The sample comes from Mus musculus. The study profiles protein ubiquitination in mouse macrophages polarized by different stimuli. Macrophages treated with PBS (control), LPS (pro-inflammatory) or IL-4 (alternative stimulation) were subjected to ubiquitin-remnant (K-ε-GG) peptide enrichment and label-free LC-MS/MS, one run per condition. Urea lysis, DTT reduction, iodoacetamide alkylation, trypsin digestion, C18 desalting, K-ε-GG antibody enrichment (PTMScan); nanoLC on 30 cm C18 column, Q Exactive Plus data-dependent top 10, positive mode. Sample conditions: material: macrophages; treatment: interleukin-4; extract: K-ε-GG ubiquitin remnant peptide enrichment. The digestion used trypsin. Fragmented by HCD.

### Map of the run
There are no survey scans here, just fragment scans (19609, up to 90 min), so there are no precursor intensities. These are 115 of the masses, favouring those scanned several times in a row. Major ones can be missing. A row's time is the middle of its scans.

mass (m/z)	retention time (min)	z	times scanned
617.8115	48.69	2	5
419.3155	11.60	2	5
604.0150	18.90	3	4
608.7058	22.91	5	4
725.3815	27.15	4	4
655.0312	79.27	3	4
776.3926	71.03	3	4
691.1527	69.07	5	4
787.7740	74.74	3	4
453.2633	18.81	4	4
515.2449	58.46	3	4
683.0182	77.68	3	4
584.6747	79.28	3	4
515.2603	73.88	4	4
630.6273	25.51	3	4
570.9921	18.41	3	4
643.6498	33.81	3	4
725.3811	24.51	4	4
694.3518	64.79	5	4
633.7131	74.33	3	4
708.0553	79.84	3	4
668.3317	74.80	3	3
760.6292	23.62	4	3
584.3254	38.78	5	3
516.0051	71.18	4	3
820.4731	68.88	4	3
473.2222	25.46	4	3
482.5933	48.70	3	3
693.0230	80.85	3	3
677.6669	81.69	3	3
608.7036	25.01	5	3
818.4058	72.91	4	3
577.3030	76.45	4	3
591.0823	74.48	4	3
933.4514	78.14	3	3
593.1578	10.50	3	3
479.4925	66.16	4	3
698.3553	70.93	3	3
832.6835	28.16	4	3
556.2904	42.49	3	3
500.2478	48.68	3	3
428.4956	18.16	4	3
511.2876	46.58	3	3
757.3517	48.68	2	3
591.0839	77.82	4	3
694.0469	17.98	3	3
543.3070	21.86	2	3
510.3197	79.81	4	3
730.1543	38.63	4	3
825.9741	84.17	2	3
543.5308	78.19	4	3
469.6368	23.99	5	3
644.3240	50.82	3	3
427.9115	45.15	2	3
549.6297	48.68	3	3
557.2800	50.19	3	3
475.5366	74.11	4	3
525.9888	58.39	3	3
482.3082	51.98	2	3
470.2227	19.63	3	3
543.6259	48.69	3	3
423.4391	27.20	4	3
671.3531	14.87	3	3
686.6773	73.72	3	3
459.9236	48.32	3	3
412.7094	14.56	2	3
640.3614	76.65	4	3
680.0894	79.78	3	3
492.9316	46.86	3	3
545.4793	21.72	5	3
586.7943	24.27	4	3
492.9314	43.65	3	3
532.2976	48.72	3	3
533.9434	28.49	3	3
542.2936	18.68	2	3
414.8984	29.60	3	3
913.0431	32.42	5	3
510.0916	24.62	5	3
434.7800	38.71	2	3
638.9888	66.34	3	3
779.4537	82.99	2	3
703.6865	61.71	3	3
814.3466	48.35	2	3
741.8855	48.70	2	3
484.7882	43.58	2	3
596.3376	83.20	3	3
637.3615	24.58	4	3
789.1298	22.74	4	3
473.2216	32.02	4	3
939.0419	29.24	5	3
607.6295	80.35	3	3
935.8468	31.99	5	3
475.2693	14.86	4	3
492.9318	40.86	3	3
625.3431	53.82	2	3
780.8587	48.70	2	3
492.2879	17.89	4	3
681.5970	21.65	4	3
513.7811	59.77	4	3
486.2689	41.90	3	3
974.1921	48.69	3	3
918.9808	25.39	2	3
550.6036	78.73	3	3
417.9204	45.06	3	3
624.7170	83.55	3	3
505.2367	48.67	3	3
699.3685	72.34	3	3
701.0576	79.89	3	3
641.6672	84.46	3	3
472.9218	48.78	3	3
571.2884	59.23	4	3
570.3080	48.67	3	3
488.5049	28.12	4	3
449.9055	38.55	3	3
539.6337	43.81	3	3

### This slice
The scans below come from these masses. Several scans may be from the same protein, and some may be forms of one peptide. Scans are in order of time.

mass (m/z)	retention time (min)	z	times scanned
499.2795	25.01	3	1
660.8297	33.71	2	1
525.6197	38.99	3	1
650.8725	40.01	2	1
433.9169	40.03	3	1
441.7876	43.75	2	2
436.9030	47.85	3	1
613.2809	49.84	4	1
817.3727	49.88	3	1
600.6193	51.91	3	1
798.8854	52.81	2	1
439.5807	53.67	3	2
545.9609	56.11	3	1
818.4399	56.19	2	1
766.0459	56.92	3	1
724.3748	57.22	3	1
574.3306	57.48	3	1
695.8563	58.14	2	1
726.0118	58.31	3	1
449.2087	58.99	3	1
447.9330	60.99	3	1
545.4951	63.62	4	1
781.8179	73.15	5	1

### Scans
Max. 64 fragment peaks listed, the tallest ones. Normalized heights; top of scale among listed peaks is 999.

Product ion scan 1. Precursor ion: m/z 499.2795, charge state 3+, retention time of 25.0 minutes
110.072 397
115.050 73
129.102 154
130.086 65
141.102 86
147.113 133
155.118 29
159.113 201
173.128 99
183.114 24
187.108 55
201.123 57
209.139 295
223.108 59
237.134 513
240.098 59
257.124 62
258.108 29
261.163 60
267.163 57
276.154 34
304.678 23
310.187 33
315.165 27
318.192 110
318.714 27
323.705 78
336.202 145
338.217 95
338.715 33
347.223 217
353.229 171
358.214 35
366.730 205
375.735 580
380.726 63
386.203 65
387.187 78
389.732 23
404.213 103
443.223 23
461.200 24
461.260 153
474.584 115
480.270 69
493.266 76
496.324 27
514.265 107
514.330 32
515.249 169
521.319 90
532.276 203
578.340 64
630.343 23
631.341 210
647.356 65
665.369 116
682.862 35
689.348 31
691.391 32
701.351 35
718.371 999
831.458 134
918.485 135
Plausible peptides:
1) HVVK[GG]SISVQQEK 0.99
Source protein: ATP synthase peripheral stalk subunit b, mitochondrial (Atp5pb, Q9CQQ7)
Annotated peaks: 110.072: imm. H | 129.102: y1-H2O | 130.086: y1-NH3 | 147.113: y1 | 159.113: internal SV-CO | 173.128: internal SI-CO | 183.114: internal SI-H2O | 187.108: internal SV | 201.123: internal SI | 209.139: a2 | 237.134: b2 | 240.098: internal QE-H2O | 257.124: internal QQ | 258.108: internal QE | 276.154: y2 | 315.165: internal SVQ | 318.192: b3-H2O | 336.202: b3 | 380.726: b6-H2O++ | 386.203: y3-H2O | 387.187: y3-NH3 | 389.732: b6++ | 404.213: y3 | 443.223: internal SVQQ | 514.265: y4-H2O | 515.249: y4-NH3 | 532.276: y4 | 578.340: b4 | 630.343: y10++ | 631.341: y5 | 647.356: b5-H2O | 665.369: b5 | 701.351: y6-NH3 | 718.371: y6 | 831.458: y7 | 918.485: y8

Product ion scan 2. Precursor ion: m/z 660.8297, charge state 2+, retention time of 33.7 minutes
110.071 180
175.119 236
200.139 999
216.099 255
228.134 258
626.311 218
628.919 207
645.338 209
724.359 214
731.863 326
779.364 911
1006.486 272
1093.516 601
Plausible peptides:
1) NLSQVAMK[GG]C[Carbamidomethyl]R 0.90
Source protein: Diamine acetyltransferase 1 (Sat1, P48026)
Annotated peaks: 175.119: y1 | 200.139: a2 | 216.099: internal SQ | 228.134: b2 | 779.364: y5 | 1006.486: y7 | 1093.516: y8

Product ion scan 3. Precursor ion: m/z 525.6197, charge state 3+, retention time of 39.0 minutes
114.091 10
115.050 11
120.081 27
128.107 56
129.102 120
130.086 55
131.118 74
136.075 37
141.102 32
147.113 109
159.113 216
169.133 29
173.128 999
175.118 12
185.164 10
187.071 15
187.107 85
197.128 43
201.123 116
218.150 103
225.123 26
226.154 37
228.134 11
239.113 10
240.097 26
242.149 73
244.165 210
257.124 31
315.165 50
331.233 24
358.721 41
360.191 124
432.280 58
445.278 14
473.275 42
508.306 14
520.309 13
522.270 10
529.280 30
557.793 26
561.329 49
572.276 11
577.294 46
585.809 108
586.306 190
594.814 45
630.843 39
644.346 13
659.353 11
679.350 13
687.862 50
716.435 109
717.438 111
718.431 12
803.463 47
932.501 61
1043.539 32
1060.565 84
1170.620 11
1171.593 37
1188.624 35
Plausible peptides:
1) SISVQQEK[GG]ETIAK 0.99
Source protein: ATP synthase peripheral stalk subunit b, mitochondrial (Atp5pb, Q9CQQ7)
Annotated peaks: 129.102: y1-H2O | 130.086: y1-NH3 | 147.113: y1 | 159.113: internal SV-CO | 173.128: a2 | 187.107: internal SV | 201.123: b2 | 218.150: y2 | 228.134: internal VQ | 257.124: internal QQ | 315.165: internal SVQ | 331.233: y3 | 432.280: y4 | 522.270: y8-NH3++ | 561.329: y5 | 585.809: y9-H2O++ | 586.306: y9-NH3++ | 594.814: y9++ | 644.346: y10++ | 679.350: b11++ | 687.862: y11++ | 803.463: y6 | 932.501: y7 | 1043.539: y8-NH3 | 1060.565: y8 | 1170.620: y9-H2O | 1171.593: y9-NH3 | 1188.624: y9

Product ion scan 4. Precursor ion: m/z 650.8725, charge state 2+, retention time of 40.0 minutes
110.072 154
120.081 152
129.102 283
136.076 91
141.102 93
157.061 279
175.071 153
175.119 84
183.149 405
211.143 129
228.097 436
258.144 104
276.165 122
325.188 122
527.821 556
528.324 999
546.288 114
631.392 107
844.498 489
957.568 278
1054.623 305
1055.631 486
Plausible peptides:
1) SSAPLNVK[GG]LTR picked at isotope +1 0.99
Source protein: C-C motif chemokine 2 (Ccl2, P10148)
Annotated peaks: 157.061: b2-H2O | 175.071: b2 | 175.119: y1 | 183.149: internal PL-CO | 211.143: internal PL | 228.097: b3-H2O | 276.165: y2 | 325.188: internal PLN | 527.821: y8++ | 528.324: y8++ isotope | 631.392: y4 | 844.498: y6 | 957.568: y7 | 1054.623: y8 | 1055.631: y8 isotope

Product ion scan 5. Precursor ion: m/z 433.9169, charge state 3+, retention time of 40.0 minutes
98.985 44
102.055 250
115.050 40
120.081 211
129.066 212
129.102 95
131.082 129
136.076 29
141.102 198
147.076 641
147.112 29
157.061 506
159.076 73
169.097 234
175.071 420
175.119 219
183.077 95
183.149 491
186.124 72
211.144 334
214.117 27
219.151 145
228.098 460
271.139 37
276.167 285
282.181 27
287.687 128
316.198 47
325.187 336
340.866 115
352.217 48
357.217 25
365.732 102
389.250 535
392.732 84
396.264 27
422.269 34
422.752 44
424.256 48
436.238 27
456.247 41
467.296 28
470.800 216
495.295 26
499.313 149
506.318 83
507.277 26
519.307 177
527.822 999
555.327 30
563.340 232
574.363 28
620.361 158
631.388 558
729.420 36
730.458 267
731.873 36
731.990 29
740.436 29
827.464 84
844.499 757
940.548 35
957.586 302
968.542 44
Plausible peptides:
1) SSAPLNVK[GG]LTR 0.99
Source protein: C-C motif chemokine 2 (Ccl2, P10148)
Annotated peaks: 131.082: internal SA-CO | 141.102: internal AP-CO | 147.076: a2 | 157.061: b2-H2O | 159.076: internal SA | 169.097: internal AP | 175.071: b2 | 175.119: y1 | 183.149: internal PL-CO | 186.124: y3-H2O++ | 211.144: internal PL | 214.117: internal NV | 228.098: b3-H2O | 276.167: y2 | 282.181: internal APL | 316.198: y4++ | 325.187: internal PLN | 352.217: y8+++ | 357.217: y5-NH3++ | 365.732: y5++ | 389.250: y3 | 422.752: y6++ | 424.256: internal PLNV | 456.247: b5 | 519.307: y8-NH3++ | 527.822: y8++ | 563.340: y9++ | 631.388: y4 | 730.458: y5 | 844.499: y6 | 957.586: y7

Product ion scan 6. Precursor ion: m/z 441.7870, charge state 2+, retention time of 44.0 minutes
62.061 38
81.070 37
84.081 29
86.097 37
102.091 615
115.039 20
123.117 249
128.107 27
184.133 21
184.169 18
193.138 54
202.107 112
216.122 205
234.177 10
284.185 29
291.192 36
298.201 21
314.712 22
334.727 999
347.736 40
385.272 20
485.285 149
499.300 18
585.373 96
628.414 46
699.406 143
Plausible peptides: unassigned

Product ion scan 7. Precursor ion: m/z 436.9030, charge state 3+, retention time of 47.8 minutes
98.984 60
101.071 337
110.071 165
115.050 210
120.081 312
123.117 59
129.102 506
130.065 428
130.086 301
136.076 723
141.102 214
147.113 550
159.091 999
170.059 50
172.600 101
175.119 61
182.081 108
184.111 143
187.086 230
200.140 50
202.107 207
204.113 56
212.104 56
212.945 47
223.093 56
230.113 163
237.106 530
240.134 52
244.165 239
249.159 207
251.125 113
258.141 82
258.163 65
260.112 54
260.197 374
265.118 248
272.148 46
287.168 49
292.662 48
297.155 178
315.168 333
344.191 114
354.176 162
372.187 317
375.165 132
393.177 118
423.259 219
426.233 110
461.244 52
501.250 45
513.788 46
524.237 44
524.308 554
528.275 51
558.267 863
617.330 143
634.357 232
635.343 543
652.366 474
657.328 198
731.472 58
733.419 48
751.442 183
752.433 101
Plausible peptides:
1) K[GG]EWVQTYIK 0.99
Source protein: C-C motif chemokine 2 (Ccl2, P10148)
Annotated peaks: 101.071: imm. Q | 129.102: y1-H2O | 130.086: y1-NH3 | 136.076: imm. Y | 147.113: y1 | 159.091: imm. W | 212.104: internal QT-H2O | 230.113: internal QT | 260.197: y2 | 265.118: internal TY | 344.191: a2 | 354.176: b2-H2O | 372.187: b2 | 375.165: internal QTY-H2O | 393.177: internal QTY | 423.259: y3 | 524.308: y4 | 558.267: b3 | 634.357: y5-H2O | 635.343: y5-NH3 | 652.366: y5 | 657.328: b4 | 733.419: y6-H2O | 751.442: y6

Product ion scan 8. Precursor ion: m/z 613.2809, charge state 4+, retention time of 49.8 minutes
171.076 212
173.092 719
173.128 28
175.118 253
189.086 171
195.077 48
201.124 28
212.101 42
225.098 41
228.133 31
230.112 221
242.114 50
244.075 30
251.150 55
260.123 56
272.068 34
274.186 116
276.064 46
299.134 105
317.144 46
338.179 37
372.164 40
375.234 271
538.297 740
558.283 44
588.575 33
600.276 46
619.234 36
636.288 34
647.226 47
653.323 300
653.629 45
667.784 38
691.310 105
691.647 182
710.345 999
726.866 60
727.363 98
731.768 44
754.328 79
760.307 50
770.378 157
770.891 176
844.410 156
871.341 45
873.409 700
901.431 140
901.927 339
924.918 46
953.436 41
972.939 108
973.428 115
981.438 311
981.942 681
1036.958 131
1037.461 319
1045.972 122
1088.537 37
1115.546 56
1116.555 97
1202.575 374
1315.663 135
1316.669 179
Plausible peptides:
1) TASTQC[Carbamidomethyl]DFSHLSK[GG]YGDYTVR 0.99
Source protein: Interferon alpha/beta receptor 2 (Gm21970, F6XX07)
Annotated peaks: 171.076: internal ST-H2O | 173.092: b2 | 173.128: internal LS-CO | 175.118: y1 | 189.086: internal ST | 201.124: internal LS | 212.101: internal TQ-H2O | 225.098: internal SH | 230.112: internal TQ | 242.114: b3-H2O | 251.150: internal HL | 260.123: b3 | 274.186: y2 | 276.064: internal C[Carbamidomethyl]D | 299.134: internal STQ-H2O | 317.144: internal STQ | 338.179: internal SHL | 372.164: internal FSH | 375.234: y3 | 538.297: y4 | 653.323: y5 | 710.345: y6 | 726.866: y11++ | 727.363: y11++ isotope | 770.378: y12++ | 873.409: y7 | 901.431: y14++ | 981.438: y15++ | 981.942: y15++ isotope | 1036.958: y16-NH3++ | 1037.461: y16-NH3++ isotope | 1115.546: y8 | 1202.575: y9 | 1315.663: y10 | 1316.669: y10 isotope

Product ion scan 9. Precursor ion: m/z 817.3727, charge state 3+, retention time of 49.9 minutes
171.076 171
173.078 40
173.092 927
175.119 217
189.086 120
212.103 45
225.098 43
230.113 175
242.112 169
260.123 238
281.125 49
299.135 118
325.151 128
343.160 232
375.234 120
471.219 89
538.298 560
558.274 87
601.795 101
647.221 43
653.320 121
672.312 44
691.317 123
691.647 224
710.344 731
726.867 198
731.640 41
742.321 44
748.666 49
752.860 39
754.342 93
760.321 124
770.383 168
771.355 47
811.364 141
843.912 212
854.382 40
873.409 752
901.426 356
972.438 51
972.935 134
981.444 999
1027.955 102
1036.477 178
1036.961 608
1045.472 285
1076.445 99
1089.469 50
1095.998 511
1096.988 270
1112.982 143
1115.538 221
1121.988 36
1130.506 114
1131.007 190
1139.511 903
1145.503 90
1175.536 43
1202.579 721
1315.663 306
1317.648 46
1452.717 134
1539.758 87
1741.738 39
The same neutral mass as scan 8, at another charge and at about the same time. Shared peaks include scan 8's y7, y8, y9, y10, y11++, y12++, y14++ and y15++.
Plausible peptides:
1) TASTQC[Carbamidomethyl]DFSHLSK[GG]YGDYTVR 0.99
Source protein: Interferon alpha/beta receptor 2 (Gm21970, F6XX07)
Annotated peaks: 171.076: internal ST-H2O | 173.092: b2 | 175.119: y1 | 189.086: internal ST | 212.103: internal TQ-H2O | 225.098: internal SH | 230.113: internal TQ | 242.112: b3-H2O | 260.123: b3 | 343.160: b4-H2O | 375.234: y3 | 471.219: b5-H2O | 538.298: y4 | 558.274: y8++ | 601.795: y9++ | 653.320: y5 | 710.344: y6 | 726.867: y11++ | 770.383: y12++ | 811.364: parent-H2O+++ | 843.912: y13++ | 873.409: y7 | 901.426: y14++ | 972.438: y15-H2O++ | 972.935: y15-NH3++ | 981.444: y15++ | 1036.477: y16-H2O++ | 1036.961: y16-NH3++ | 1045.472: y16++ | 1095.998: y17++ | 1115.538: y8 | 1130.506: y18-H2O++ | 1131.007: y18-NH3++ | 1139.511: y18++ | 1202.579: y9 | 1315.663: y10 | 1452.717: y11 | 1539.758: y12

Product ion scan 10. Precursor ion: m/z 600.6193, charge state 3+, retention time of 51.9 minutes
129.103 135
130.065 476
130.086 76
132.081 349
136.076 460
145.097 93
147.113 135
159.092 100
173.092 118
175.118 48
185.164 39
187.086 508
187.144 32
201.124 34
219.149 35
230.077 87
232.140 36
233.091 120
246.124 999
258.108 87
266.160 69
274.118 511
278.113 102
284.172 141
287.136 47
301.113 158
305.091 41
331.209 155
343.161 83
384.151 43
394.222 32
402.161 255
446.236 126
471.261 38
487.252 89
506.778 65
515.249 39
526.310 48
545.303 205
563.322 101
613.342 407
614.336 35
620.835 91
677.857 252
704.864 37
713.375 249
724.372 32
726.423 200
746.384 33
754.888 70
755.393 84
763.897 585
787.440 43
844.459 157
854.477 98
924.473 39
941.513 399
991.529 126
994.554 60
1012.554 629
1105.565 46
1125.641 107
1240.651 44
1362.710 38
Plausible peptides:
1) YNC[Carbamidomethyl]SGLNFGK[GG]VDVGR 0.99
Source protein: Thioredoxin-related transmembrane protein 2 (Tmx2, Q9D710)
Annotated peaks: 136.076: imm. Y | 175.118: y1 | 232.140: y2 | 278.113: b2 | 331.209: y3 | 394.222: y6++ | 446.236: y4 | 545.303: y5 | 787.440: y6 | 844.459: y7 | 991.529: y8 | 1105.565: y9 | 1362.710: y12

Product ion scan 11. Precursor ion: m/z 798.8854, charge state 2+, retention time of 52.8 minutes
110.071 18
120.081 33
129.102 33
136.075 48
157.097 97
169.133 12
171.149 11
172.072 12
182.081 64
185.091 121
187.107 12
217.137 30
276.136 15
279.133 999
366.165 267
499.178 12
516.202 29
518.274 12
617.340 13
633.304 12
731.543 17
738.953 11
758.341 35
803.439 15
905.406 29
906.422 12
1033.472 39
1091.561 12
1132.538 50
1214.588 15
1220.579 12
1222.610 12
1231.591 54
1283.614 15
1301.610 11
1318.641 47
Plausible peptides:
1) NGTNEK[GG]FQVVSPY 0.99
Source protein: Interferon alpha/beta receptor 2 (Gm21970, F6XX07)
Annotated peaks: 120.081: imm. F | 136.075: imm. Y | 157.097: internal SP-CO | 172.072: b2 | 182.081: y1 | 185.091: internal SP | 187.107: internal VS | 276.136: internal FQ | 279.133: y2 | 366.165: y3 | 499.178: b5-NH3 | 516.202: b5 | 518.274: internal K[GG]FQ | 617.340: internal K[GG]FQV | 758.341: b6 | 905.406: b7 | 1033.472: b8 | 1132.538: b9 | 1214.588: b10-NH3 | 1231.591: b10 | 1301.610: b11-NH3 | 1318.641: b11

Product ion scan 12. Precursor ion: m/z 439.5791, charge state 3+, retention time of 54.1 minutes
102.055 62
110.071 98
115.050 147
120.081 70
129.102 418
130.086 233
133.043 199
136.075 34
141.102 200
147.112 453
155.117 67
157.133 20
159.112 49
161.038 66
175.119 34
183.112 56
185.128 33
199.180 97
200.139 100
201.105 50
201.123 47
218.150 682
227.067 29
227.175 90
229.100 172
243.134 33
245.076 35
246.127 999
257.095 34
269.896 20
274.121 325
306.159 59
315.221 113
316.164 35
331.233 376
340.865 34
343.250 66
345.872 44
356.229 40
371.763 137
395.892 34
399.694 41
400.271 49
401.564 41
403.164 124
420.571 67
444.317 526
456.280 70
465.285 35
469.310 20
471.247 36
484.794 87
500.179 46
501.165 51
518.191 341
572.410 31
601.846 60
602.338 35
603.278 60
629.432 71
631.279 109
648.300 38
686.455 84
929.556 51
Plausible peptides:
1) C[Carbamidomethyl]IEDLK[GG]LLAK 0.99
Source protein: ATP synthase peripheral stalk subunit b, mitochondrial (Atp5pb, Q9CQQ7)
Annotated peaks: 102.055: imm. E | 129.102: y1-H2O | 130.086: y1-NH3 | 133.043: a1 | 147.112: y1 | 157.133: internal LA-CO | 185.128: internal LA | 199.180: internal LL-CO | 200.139: y2-H2O | 201.123: y2-NH3 | 218.150: y2 | 227.067: internal ED-H2O | 227.175: internal LL | 243.134: internal IE | 245.076: internal ED | 246.127: a2 | 274.121: b2 | 331.233: y3 | 356.229: internal LK[GG] | 400.271: y6++ | 403.164: b3 | 444.317: y4 | 469.310: internal LK[GG]L | 471.247: internal IEDL | 500.179: b4-H2O | 518.191: b4 | 603.278: a5 | 631.279: b5 | 686.455: y5

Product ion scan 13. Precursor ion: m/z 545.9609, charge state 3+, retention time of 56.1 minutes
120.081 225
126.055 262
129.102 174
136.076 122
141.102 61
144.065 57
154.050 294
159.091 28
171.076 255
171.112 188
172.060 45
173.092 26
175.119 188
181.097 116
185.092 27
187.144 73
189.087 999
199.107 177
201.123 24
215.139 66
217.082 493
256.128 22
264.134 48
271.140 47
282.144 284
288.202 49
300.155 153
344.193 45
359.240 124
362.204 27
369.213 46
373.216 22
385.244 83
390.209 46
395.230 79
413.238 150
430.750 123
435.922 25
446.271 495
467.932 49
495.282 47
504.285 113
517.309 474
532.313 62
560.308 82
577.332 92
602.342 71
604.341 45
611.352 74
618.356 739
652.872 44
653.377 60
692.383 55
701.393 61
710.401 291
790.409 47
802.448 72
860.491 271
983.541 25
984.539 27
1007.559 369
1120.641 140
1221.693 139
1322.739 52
Plausible peptides:
1) SEPTTLFK[GG]TASALR 0.99
Source protein: C-C motif chemokine 2 (Ccl2, P10148)
Annotated peaks: 120.081: imm. F | 171.112: internal PT-CO | 173.092: internal TA | 175.119: y1 | 181.097: internal PT-H2O | 187.144: internal TL-CO | 189.087: a2 | 199.107: internal PT | 215.139: internal TL | 217.082: b2 | 282.144: internal PTT-H2O | 288.202: y2 | 300.155: internal PTT | 344.193: internal K[GG]T | 359.240: y3 | 362.204: internal TLF | 413.238: internal PTTL | 430.750: y7++ | 446.271: y4 | 495.282: y8-H2O++ | 504.285: y8++ | 517.309: y5 | 560.308: internal PTTLF | 602.342: y10-H2O++ | 604.341: internal TLFK[GG] | 611.352: y10++ | 618.356: y6 | 652.872: y11-H2O++ | 653.377: y11-H2O++ isotope | 701.393: y12-H2O++ | 710.401: y12++ | 802.448: internal PTTLFK[GG] | 860.491: y7 | 1007.559: y8 | 1120.641: y9 | 1221.693: y10 | 1322.739: y11

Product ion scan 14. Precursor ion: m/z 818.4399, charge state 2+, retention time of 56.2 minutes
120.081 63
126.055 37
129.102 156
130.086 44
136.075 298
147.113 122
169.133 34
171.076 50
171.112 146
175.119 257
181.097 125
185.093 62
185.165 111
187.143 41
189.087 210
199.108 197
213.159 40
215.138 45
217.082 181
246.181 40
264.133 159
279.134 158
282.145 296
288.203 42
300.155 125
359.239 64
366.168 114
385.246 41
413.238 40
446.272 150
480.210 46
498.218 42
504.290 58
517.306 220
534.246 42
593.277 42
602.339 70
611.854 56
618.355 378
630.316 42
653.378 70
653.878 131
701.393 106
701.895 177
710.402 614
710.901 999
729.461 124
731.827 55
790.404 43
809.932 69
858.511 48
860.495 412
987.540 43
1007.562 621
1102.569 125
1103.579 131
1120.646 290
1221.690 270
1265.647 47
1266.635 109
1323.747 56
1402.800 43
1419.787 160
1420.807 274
The same neutral mass as scan 13, in a different charge state and at about the same time. Recurring here: scan 13's y5, y6, y7, y8, y8++, y9, y10 and y12++.
Plausible peptides:
1) SEPTTLFK[GG]TASALR 0.99
Source protein: C-C motif chemokine 2 (Ccl2, P10148)
Annotated peaks: 120.081: imm. F | 171.112: internal PT-CO | 175.119: y1 | 181.097: internal PT-H2O | 187.143: internal TL-CO | 189.087: a2 | 199.108: internal PT | 215.138: internal TL | 217.082: b2 | 282.145: internal PTT-H2O | 288.203: y2 | 300.155: internal PTT | 359.239: y3 | 413.238: internal PTTL | 446.272: y4 | 498.218: b5-H2O | 504.290: y8++ | 517.306: y5 | 602.339: y10-H2O++ | 618.355: y6 | 630.316: b11-H2O++ | 701.393: y12-H2O++ | 701.895: y12-NH3++ | 710.402: y12++ | 710.901: y12++ isotope | 809.932: parent-NH3++ | 860.495: y7 | 1007.562: y8 | 1120.646: y9 | 1221.690: y10 | 1419.787: y12

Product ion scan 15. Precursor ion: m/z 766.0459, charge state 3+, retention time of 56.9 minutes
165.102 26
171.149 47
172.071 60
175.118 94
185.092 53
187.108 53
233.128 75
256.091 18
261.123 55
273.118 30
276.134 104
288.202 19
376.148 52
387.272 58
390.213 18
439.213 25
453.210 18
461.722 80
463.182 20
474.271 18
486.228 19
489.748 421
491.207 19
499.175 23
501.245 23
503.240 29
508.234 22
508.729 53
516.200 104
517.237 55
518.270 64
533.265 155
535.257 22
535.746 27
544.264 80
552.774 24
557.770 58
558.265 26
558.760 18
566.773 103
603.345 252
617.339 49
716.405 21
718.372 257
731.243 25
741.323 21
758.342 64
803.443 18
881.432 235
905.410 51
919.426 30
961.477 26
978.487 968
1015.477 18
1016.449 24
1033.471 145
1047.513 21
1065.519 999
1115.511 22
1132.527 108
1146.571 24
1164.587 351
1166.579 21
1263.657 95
Relative to scan 11, this peptide measures about 699.36 Da heavier. Shared peaks include scan 11's b2, b5, b6, b7, b8 and b9. Moved by the same mass: scan 11's y1 to 881.432 (y7 here), y2 to 978.487 (y8 here), y3 to 1065.519 (y9 here).
Plausible peptides:
1) NGTNEK[GG]FQVVSPYDSEVLR 0.99
Source protein: Interferon alpha/beta receptor 2 (Gm21970, F6XX07)
Annotated peaks: 172.071: b2 | 175.118: y1 | 185.092: internal SP | 187.108: internal VS | 233.128: internal PY-CO | 256.091: b3-NH3 | 261.123: internal PY | 273.118: b3 | 276.134: internal FQ | 288.202: y2 | 376.148: internal PYD | 387.272: y3 | 390.213: internal K[GG]F | 453.210: b7++ | 463.182: internal SPYD | 474.271: internal FQVV | 486.228: internal NEK[GG] | 489.748: y8++ | 499.175: b5-NH3 | 508.234: b8-H2O++ | 508.729: b8-NH3++ | 516.200: b5 | 517.237: b8++ | 518.270: internal K[GG]FQ | 533.265: y9++ | 557.770: b9-H2O++ | 566.773: b9++ | 603.345: y5 | 617.339: internal K[GG]FQV | 718.372: y6 | 758.342: b6 | 881.432: y7 | 905.410: b7 | 978.487: y8 | 1016.449: b8-NH3 | 1033.471: b8 | 1047.513: y9-H2O | 1065.519: y9 | 1115.511: b9-NH3 | 1132.527: b9 | 1146.571: y10-H2O | 1164.587: y10 | 1263.657: y11

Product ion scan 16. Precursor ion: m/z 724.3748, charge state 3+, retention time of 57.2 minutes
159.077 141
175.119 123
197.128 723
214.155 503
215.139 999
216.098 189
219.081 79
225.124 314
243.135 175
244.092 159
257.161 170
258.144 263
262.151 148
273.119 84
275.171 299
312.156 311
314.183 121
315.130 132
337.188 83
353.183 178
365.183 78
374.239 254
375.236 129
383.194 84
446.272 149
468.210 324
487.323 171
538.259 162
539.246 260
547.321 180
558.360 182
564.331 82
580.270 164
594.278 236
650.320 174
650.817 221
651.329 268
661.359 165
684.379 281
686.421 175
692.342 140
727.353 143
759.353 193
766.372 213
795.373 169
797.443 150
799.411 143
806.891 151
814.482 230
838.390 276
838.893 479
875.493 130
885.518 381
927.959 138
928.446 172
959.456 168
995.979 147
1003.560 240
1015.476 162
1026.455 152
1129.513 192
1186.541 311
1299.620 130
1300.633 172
Plausible peptides:
1) QIQDAIDMEK[GG]AQQALVQK 0.90
Source protein: ATP synthase peripheral stalk subunit b, mitochondrial (Atp5pb, Q9CQQ7)
Annotated peaks: 214.155: a2 | 225.124: b2-NH3 | 257.161: y2-H2O | 258.144: y2-NH3 | 275.171: y2 | 315.130: internal QDA | 353.183: b3-NH3 | 374.239: y3 | 468.210: b4-NH3 | 487.323: y4 | 538.259: b5-H2O | 539.246: b5-NH3 | 558.360: y5 | 564.331: y9++ | 686.421: y6 | 766.372: b7-H2O | 797.443: y7-NH3 | 814.482: y7 | 885.518: y8 | 1026.455: b9-H2O

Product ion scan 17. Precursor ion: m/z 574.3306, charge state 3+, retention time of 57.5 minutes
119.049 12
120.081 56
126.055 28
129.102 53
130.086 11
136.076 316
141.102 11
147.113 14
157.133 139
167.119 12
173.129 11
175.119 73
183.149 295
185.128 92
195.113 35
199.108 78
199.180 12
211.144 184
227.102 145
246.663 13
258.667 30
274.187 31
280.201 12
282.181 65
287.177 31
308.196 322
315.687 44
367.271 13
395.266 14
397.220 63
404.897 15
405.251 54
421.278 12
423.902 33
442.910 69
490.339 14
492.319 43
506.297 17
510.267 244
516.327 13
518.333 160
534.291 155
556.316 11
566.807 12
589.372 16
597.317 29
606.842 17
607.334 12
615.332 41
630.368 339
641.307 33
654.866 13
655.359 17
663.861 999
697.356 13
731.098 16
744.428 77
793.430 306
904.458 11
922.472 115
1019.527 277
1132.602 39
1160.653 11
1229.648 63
Plausible peptides:
1) LAPLPPLPEYGGK[GG]VR 0.99
Source protein: ATP synthase peripheral stalk subunit b, mitochondrial (Atp5pb, Q9CQQ7)
Annotated peaks: 136.076: imm. Y | 157.133: a2 | 167.119: b2-H2O | 175.119: y1 | 183.149: internal PL-CO | 185.128: b2 | 195.113: internal PP | 199.108: internal PE-CO | 211.144: internal PL | 227.102: internal PE | 258.667: y3++ | 274.187: y2 | 282.181: b3 | 287.177: y4++ | 308.196: internal PLP | 315.687: y5++ | 367.271: a4 | 395.266: b4 | 397.220: y6++ | 405.251: internal PLPP | 421.278: internal LPPL | 492.319: b5 | 510.267: y8++ | 516.327: y3 | 518.333: internal PLPPL | 534.291: internal PPLPE | 556.316: y4-NH3 | 566.807: y9++ | 589.372: b6 | 615.332: y10++ | 630.368: y5 | 663.861: y11++ | 697.356: internal PPLPEY | 793.430: y6 | 904.458: y7-H2O | 922.472: y7 | 1019.527: y8 | 1132.602: y9

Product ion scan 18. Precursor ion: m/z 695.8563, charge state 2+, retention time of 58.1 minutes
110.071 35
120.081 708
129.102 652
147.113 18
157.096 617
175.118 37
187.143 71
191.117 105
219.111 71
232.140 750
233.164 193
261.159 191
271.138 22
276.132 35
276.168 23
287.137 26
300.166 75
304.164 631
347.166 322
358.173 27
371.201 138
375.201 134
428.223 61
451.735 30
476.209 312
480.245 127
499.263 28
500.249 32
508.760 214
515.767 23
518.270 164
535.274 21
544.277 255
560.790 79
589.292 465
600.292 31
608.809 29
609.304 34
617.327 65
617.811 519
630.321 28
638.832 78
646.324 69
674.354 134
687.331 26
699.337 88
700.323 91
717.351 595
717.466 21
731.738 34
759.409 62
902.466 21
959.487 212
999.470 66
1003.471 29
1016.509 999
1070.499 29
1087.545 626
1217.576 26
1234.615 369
Plausible peptides: none found

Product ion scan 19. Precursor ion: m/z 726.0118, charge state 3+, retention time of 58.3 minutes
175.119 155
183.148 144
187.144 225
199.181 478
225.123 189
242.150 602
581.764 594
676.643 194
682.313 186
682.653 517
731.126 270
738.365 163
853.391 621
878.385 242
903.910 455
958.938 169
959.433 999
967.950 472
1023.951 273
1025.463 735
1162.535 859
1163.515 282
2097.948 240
Plausible peptides: unknown

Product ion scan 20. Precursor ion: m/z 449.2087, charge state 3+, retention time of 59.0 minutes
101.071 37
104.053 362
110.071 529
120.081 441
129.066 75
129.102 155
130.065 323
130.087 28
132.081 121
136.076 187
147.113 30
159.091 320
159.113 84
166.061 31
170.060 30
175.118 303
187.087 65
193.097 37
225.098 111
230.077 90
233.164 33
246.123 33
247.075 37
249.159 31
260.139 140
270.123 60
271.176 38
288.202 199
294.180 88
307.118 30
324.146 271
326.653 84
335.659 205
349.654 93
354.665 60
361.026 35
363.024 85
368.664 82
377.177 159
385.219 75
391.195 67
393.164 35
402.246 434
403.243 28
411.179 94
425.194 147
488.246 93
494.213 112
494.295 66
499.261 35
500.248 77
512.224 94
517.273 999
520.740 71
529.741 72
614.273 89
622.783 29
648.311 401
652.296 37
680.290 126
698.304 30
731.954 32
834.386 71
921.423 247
Plausible peptides:
1) TWHSWMDNIR 0.99
Source protein: Valine--tRNA ligase (Vars1, Q9Z1Q9)
Annotated peaks: 104.053: imm. M | 110.071: imm. H | 159.091: imm. W | 175.118: y1 | 225.098: internal HS | 230.077: internal DN | 247.075: internal MD | 260.139: a2 | 270.123: b2-H2O | 271.176: y2-NH3 | 288.202: y2 | 324.146: internal WH | 349.654: b5++ | 385.219: y3-NH3 | 393.164: internal WHS-H2O | 402.246: y3 | 411.179: internal WHS | 425.194: b3 | 494.213: b4-H2O | 499.261: y4-H2O | 500.248: y4-NH3 | 512.224: b4 | 517.273: y4 | 520.740: y8-H2O++ | 529.741: y8++ | 614.273: y9-NH3++ | 622.783: y9++ | 648.311: y5 | 680.290: b5-H2O | 698.304: b5 | 834.386: y6 | 921.423: y7

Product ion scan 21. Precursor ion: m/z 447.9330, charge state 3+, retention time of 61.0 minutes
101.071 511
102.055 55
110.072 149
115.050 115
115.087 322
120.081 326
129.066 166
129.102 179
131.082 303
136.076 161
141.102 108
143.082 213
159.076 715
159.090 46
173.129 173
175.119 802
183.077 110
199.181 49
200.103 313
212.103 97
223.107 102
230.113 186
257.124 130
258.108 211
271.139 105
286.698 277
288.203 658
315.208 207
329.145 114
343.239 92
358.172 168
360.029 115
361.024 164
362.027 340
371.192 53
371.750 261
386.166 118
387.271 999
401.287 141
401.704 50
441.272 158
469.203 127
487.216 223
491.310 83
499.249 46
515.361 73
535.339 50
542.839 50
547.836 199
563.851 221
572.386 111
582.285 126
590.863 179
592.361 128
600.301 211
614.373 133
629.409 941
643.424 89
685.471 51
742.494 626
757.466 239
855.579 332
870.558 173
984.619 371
Plausible peptides:
1) TGAQELLK[GG]VLR 0.99
Source protein: Gelsolin (Gsn, P13020)
Annotated peaks: 101.071: imm. Q | 102.055: imm. E | 129.066: internal GA | 131.082: a2 | 159.076: b2 | 175.119: y1 | 200.103: internal AQ | 212.103: b3-H2O | 230.113: b3 | 257.124: internal GAQ | 258.108: internal QE | 288.203: y2 | 315.208: y4++ | 329.145: internal AQE | 358.172: b4 | 371.192: internal QEL | 371.750: y5++ | 386.166: internal GAQE | 387.271: y3 | 469.203: b5-H2O | 487.216: b5 | 547.836: y8-H2O++ | 582.285: b6-H2O | 592.361: y9++ | 600.301: b6 | 629.409: y4 | 742.494: y5 | 855.579: y6 | 984.619: y7

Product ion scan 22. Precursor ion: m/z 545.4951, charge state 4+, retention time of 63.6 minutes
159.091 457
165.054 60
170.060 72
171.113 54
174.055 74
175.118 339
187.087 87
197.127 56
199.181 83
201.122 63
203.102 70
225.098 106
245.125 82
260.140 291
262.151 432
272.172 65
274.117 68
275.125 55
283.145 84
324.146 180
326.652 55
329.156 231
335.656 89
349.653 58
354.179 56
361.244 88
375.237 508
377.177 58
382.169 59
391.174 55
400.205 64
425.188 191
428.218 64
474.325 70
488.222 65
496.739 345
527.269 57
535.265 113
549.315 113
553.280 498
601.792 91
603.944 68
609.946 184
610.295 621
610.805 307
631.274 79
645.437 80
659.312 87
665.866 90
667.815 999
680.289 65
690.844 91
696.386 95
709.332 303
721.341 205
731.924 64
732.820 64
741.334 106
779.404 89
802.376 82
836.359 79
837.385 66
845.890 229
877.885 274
Relative to scan 20, the neutral mass is about 833.35 Da heavier. The peaks in common include scan 20's b3, b5++ and y1.
Plausible peptides:
1) TWHSWM[Oxidation]DNIRDWC[Carbamidomethyl]ISR 0.99
Source protein: Valine--tRNA ligase (Vars1, Q9Z1Q9)
Annotated peaks: 159.091: imm. W | 175.118: y1 | 201.122: internal IS | 225.098: internal HS | 245.125: y2-NH3 | 260.140: a2 | 262.151: y2 | 274.117: internal SW | 324.146: internal WH | 349.653: b5++ | 375.237: y3 | 425.188: b3 | 488.222: y7-NH3++ | 496.739: y7++ | 535.265: y4 | 553.280: y8++ | 601.792: y9-NH3++ | 610.295: y9++ | 631.274: y14+++ | 659.312: y10-NH3++ | 667.815: y10++ | 680.289: b5-H2O | 709.332: y11-CH4SO++ | 721.341: y5 | 732.820: y11-NH3++ | 741.334: y11++ | 836.359: y6 | 845.890: y13-CH4SO++ | 877.885: y13++

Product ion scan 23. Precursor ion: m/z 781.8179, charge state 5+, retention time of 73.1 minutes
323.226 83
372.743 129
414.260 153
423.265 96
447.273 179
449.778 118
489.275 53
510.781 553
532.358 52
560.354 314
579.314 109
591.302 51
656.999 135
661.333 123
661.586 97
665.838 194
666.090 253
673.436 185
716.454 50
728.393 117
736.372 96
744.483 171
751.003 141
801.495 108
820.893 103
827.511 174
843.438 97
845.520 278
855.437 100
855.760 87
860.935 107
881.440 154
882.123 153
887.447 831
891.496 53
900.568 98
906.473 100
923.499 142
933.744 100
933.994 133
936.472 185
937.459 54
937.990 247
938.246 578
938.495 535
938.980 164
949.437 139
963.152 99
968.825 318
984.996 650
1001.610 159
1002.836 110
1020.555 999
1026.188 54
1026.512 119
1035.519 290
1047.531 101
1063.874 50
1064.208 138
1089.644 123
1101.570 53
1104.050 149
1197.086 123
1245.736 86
Plausible peptides:
1) GVPVLHLIATPFPAVWHTPADTEANLHPPTVHNLSR 0.90
Source protein: Glutaminyl-peptide cyclotransferase-like protein (Qpctl, Q8BH73)
Annotated peaks: 447.273: internal PVLH | 489.275: y4 | 510.781: y9++ | 560.354: internal PVLHL | 579.314: y10++ | 591.302: internal PAVWH | 656.999: y18+++ | 673.436: internal PVLHLI | 716.454: b7 | 728.393: y13++ | 736.372: y20+++ | 843.438: y15++ | 887.447: y24+++ | 900.568: b9 | 906.473: y8-NH3 | 923.499: y8 | 936.472: y17++ | 968.825: y26+++ | 984.996: y18++ | 1001.610: b10 | 1020.555: y9 | 1026.188: y28+++ | 1026.512: y19-H2O++ | 1035.519: y19++ | 1063.874: y29+++ | 1064.208: y29+++ isotope | 1101.570: y30+++ | 1104.050: y20++ | 1197.086: y21++ | 1245.736: b12

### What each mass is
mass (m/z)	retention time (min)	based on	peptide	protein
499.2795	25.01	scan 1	HVVK[GG]SISVQQEK	Atp5pb
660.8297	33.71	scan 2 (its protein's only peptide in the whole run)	NLSQVAMK[GG]C[Carbamidomethyl]R	Sat1 (rests on one peptide)
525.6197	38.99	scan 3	SISVQQEK[GG]ETIAK	Atp5pb
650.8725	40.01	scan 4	SSAPLNVK[GG]LTR picked at isotope +1	Ccl2
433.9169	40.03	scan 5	SSAPLNVK[GG]LTR	Ccl2
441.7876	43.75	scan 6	not assigned	-
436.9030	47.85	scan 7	K[GG]EWVQTYIK	Ccl2
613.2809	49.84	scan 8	TASTQC[Carbamidomethyl]DFSHLSK[GG]YGDYTVR	Interferon alpha/beta receptor 2 (F6XX07)
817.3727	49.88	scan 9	TASTQC[Carbamidomethyl]DFSHLSK[GG]YGDYTVR	Interferon alpha/beta receptor 2 (F6XX07)
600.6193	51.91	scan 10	YNC[Carbamidomethyl]SGLNFGK[GG]VDVGR	Tmx2
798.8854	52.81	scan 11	NGTNEK[GG]FQVVSPY	Interferon alpha/beta receptor 2 (F6XX07)
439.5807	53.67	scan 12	C[Carbamidomethyl]IEDLK[GG]LLAK	Atp5pb
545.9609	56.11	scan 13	SEPTTLFK[GG]TASALR	Ccl2
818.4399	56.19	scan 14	SEPTTLFK[GG]TASALR	Ccl2
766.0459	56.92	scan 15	NGTNEK[GG]FQVVSPYDSEVLR	Interferon alpha/beta receptor 2 (F6XX07)
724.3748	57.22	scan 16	QIQDAIDMEK[GG]AQQALVQK	Atp5pb
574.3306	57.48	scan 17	LAPLPPLPEYGGK[GG]VR	Atp5pb
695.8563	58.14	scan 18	not assigned	-
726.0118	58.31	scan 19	not assigned	-
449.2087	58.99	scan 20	TWHSWMDNIR	Vars1
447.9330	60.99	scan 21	TGAQELLK[GG]VLR	Gsn
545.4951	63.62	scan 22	TWHSWM[Oxidation]DNIRDWC[Carbamidomethyl]ISR	Vars1
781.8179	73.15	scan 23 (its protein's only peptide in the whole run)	GVPVLHLIATPFPAVWHTPADTEANLHPPTVHNLSR	Qpctl (rests on one peptide)

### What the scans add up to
- Scans 1, 3, 12, 16 and 17: 5 peptides of ATP synthase peripheral stalk subunit b, mitochondrial (Atp5pb, Q9CQQ7). These scans cover residues 41-55, 145-162 and 222-248 of its 256 residues.
- Scans 4, 5, 7, 13 and 14: 3 peptides of C-C motif chemokine 2 (Ccl2, P10148). These scans cover residues 80-88 and 97-121 of its 148 residues.
- Scans 8, 9, 11 and 15: 3 peptides of Interferon alpha/beta receptor 2 (Gm21970, F6XX07). These scans cover residues 289-308 and 381-399 of its 569 residues.
- Scans 20 and 22: 2 peptides of Valine--tRNA ligase (Vars1, Q9Z1Q9). These scans cover residues 707-722 of its 1263 residues.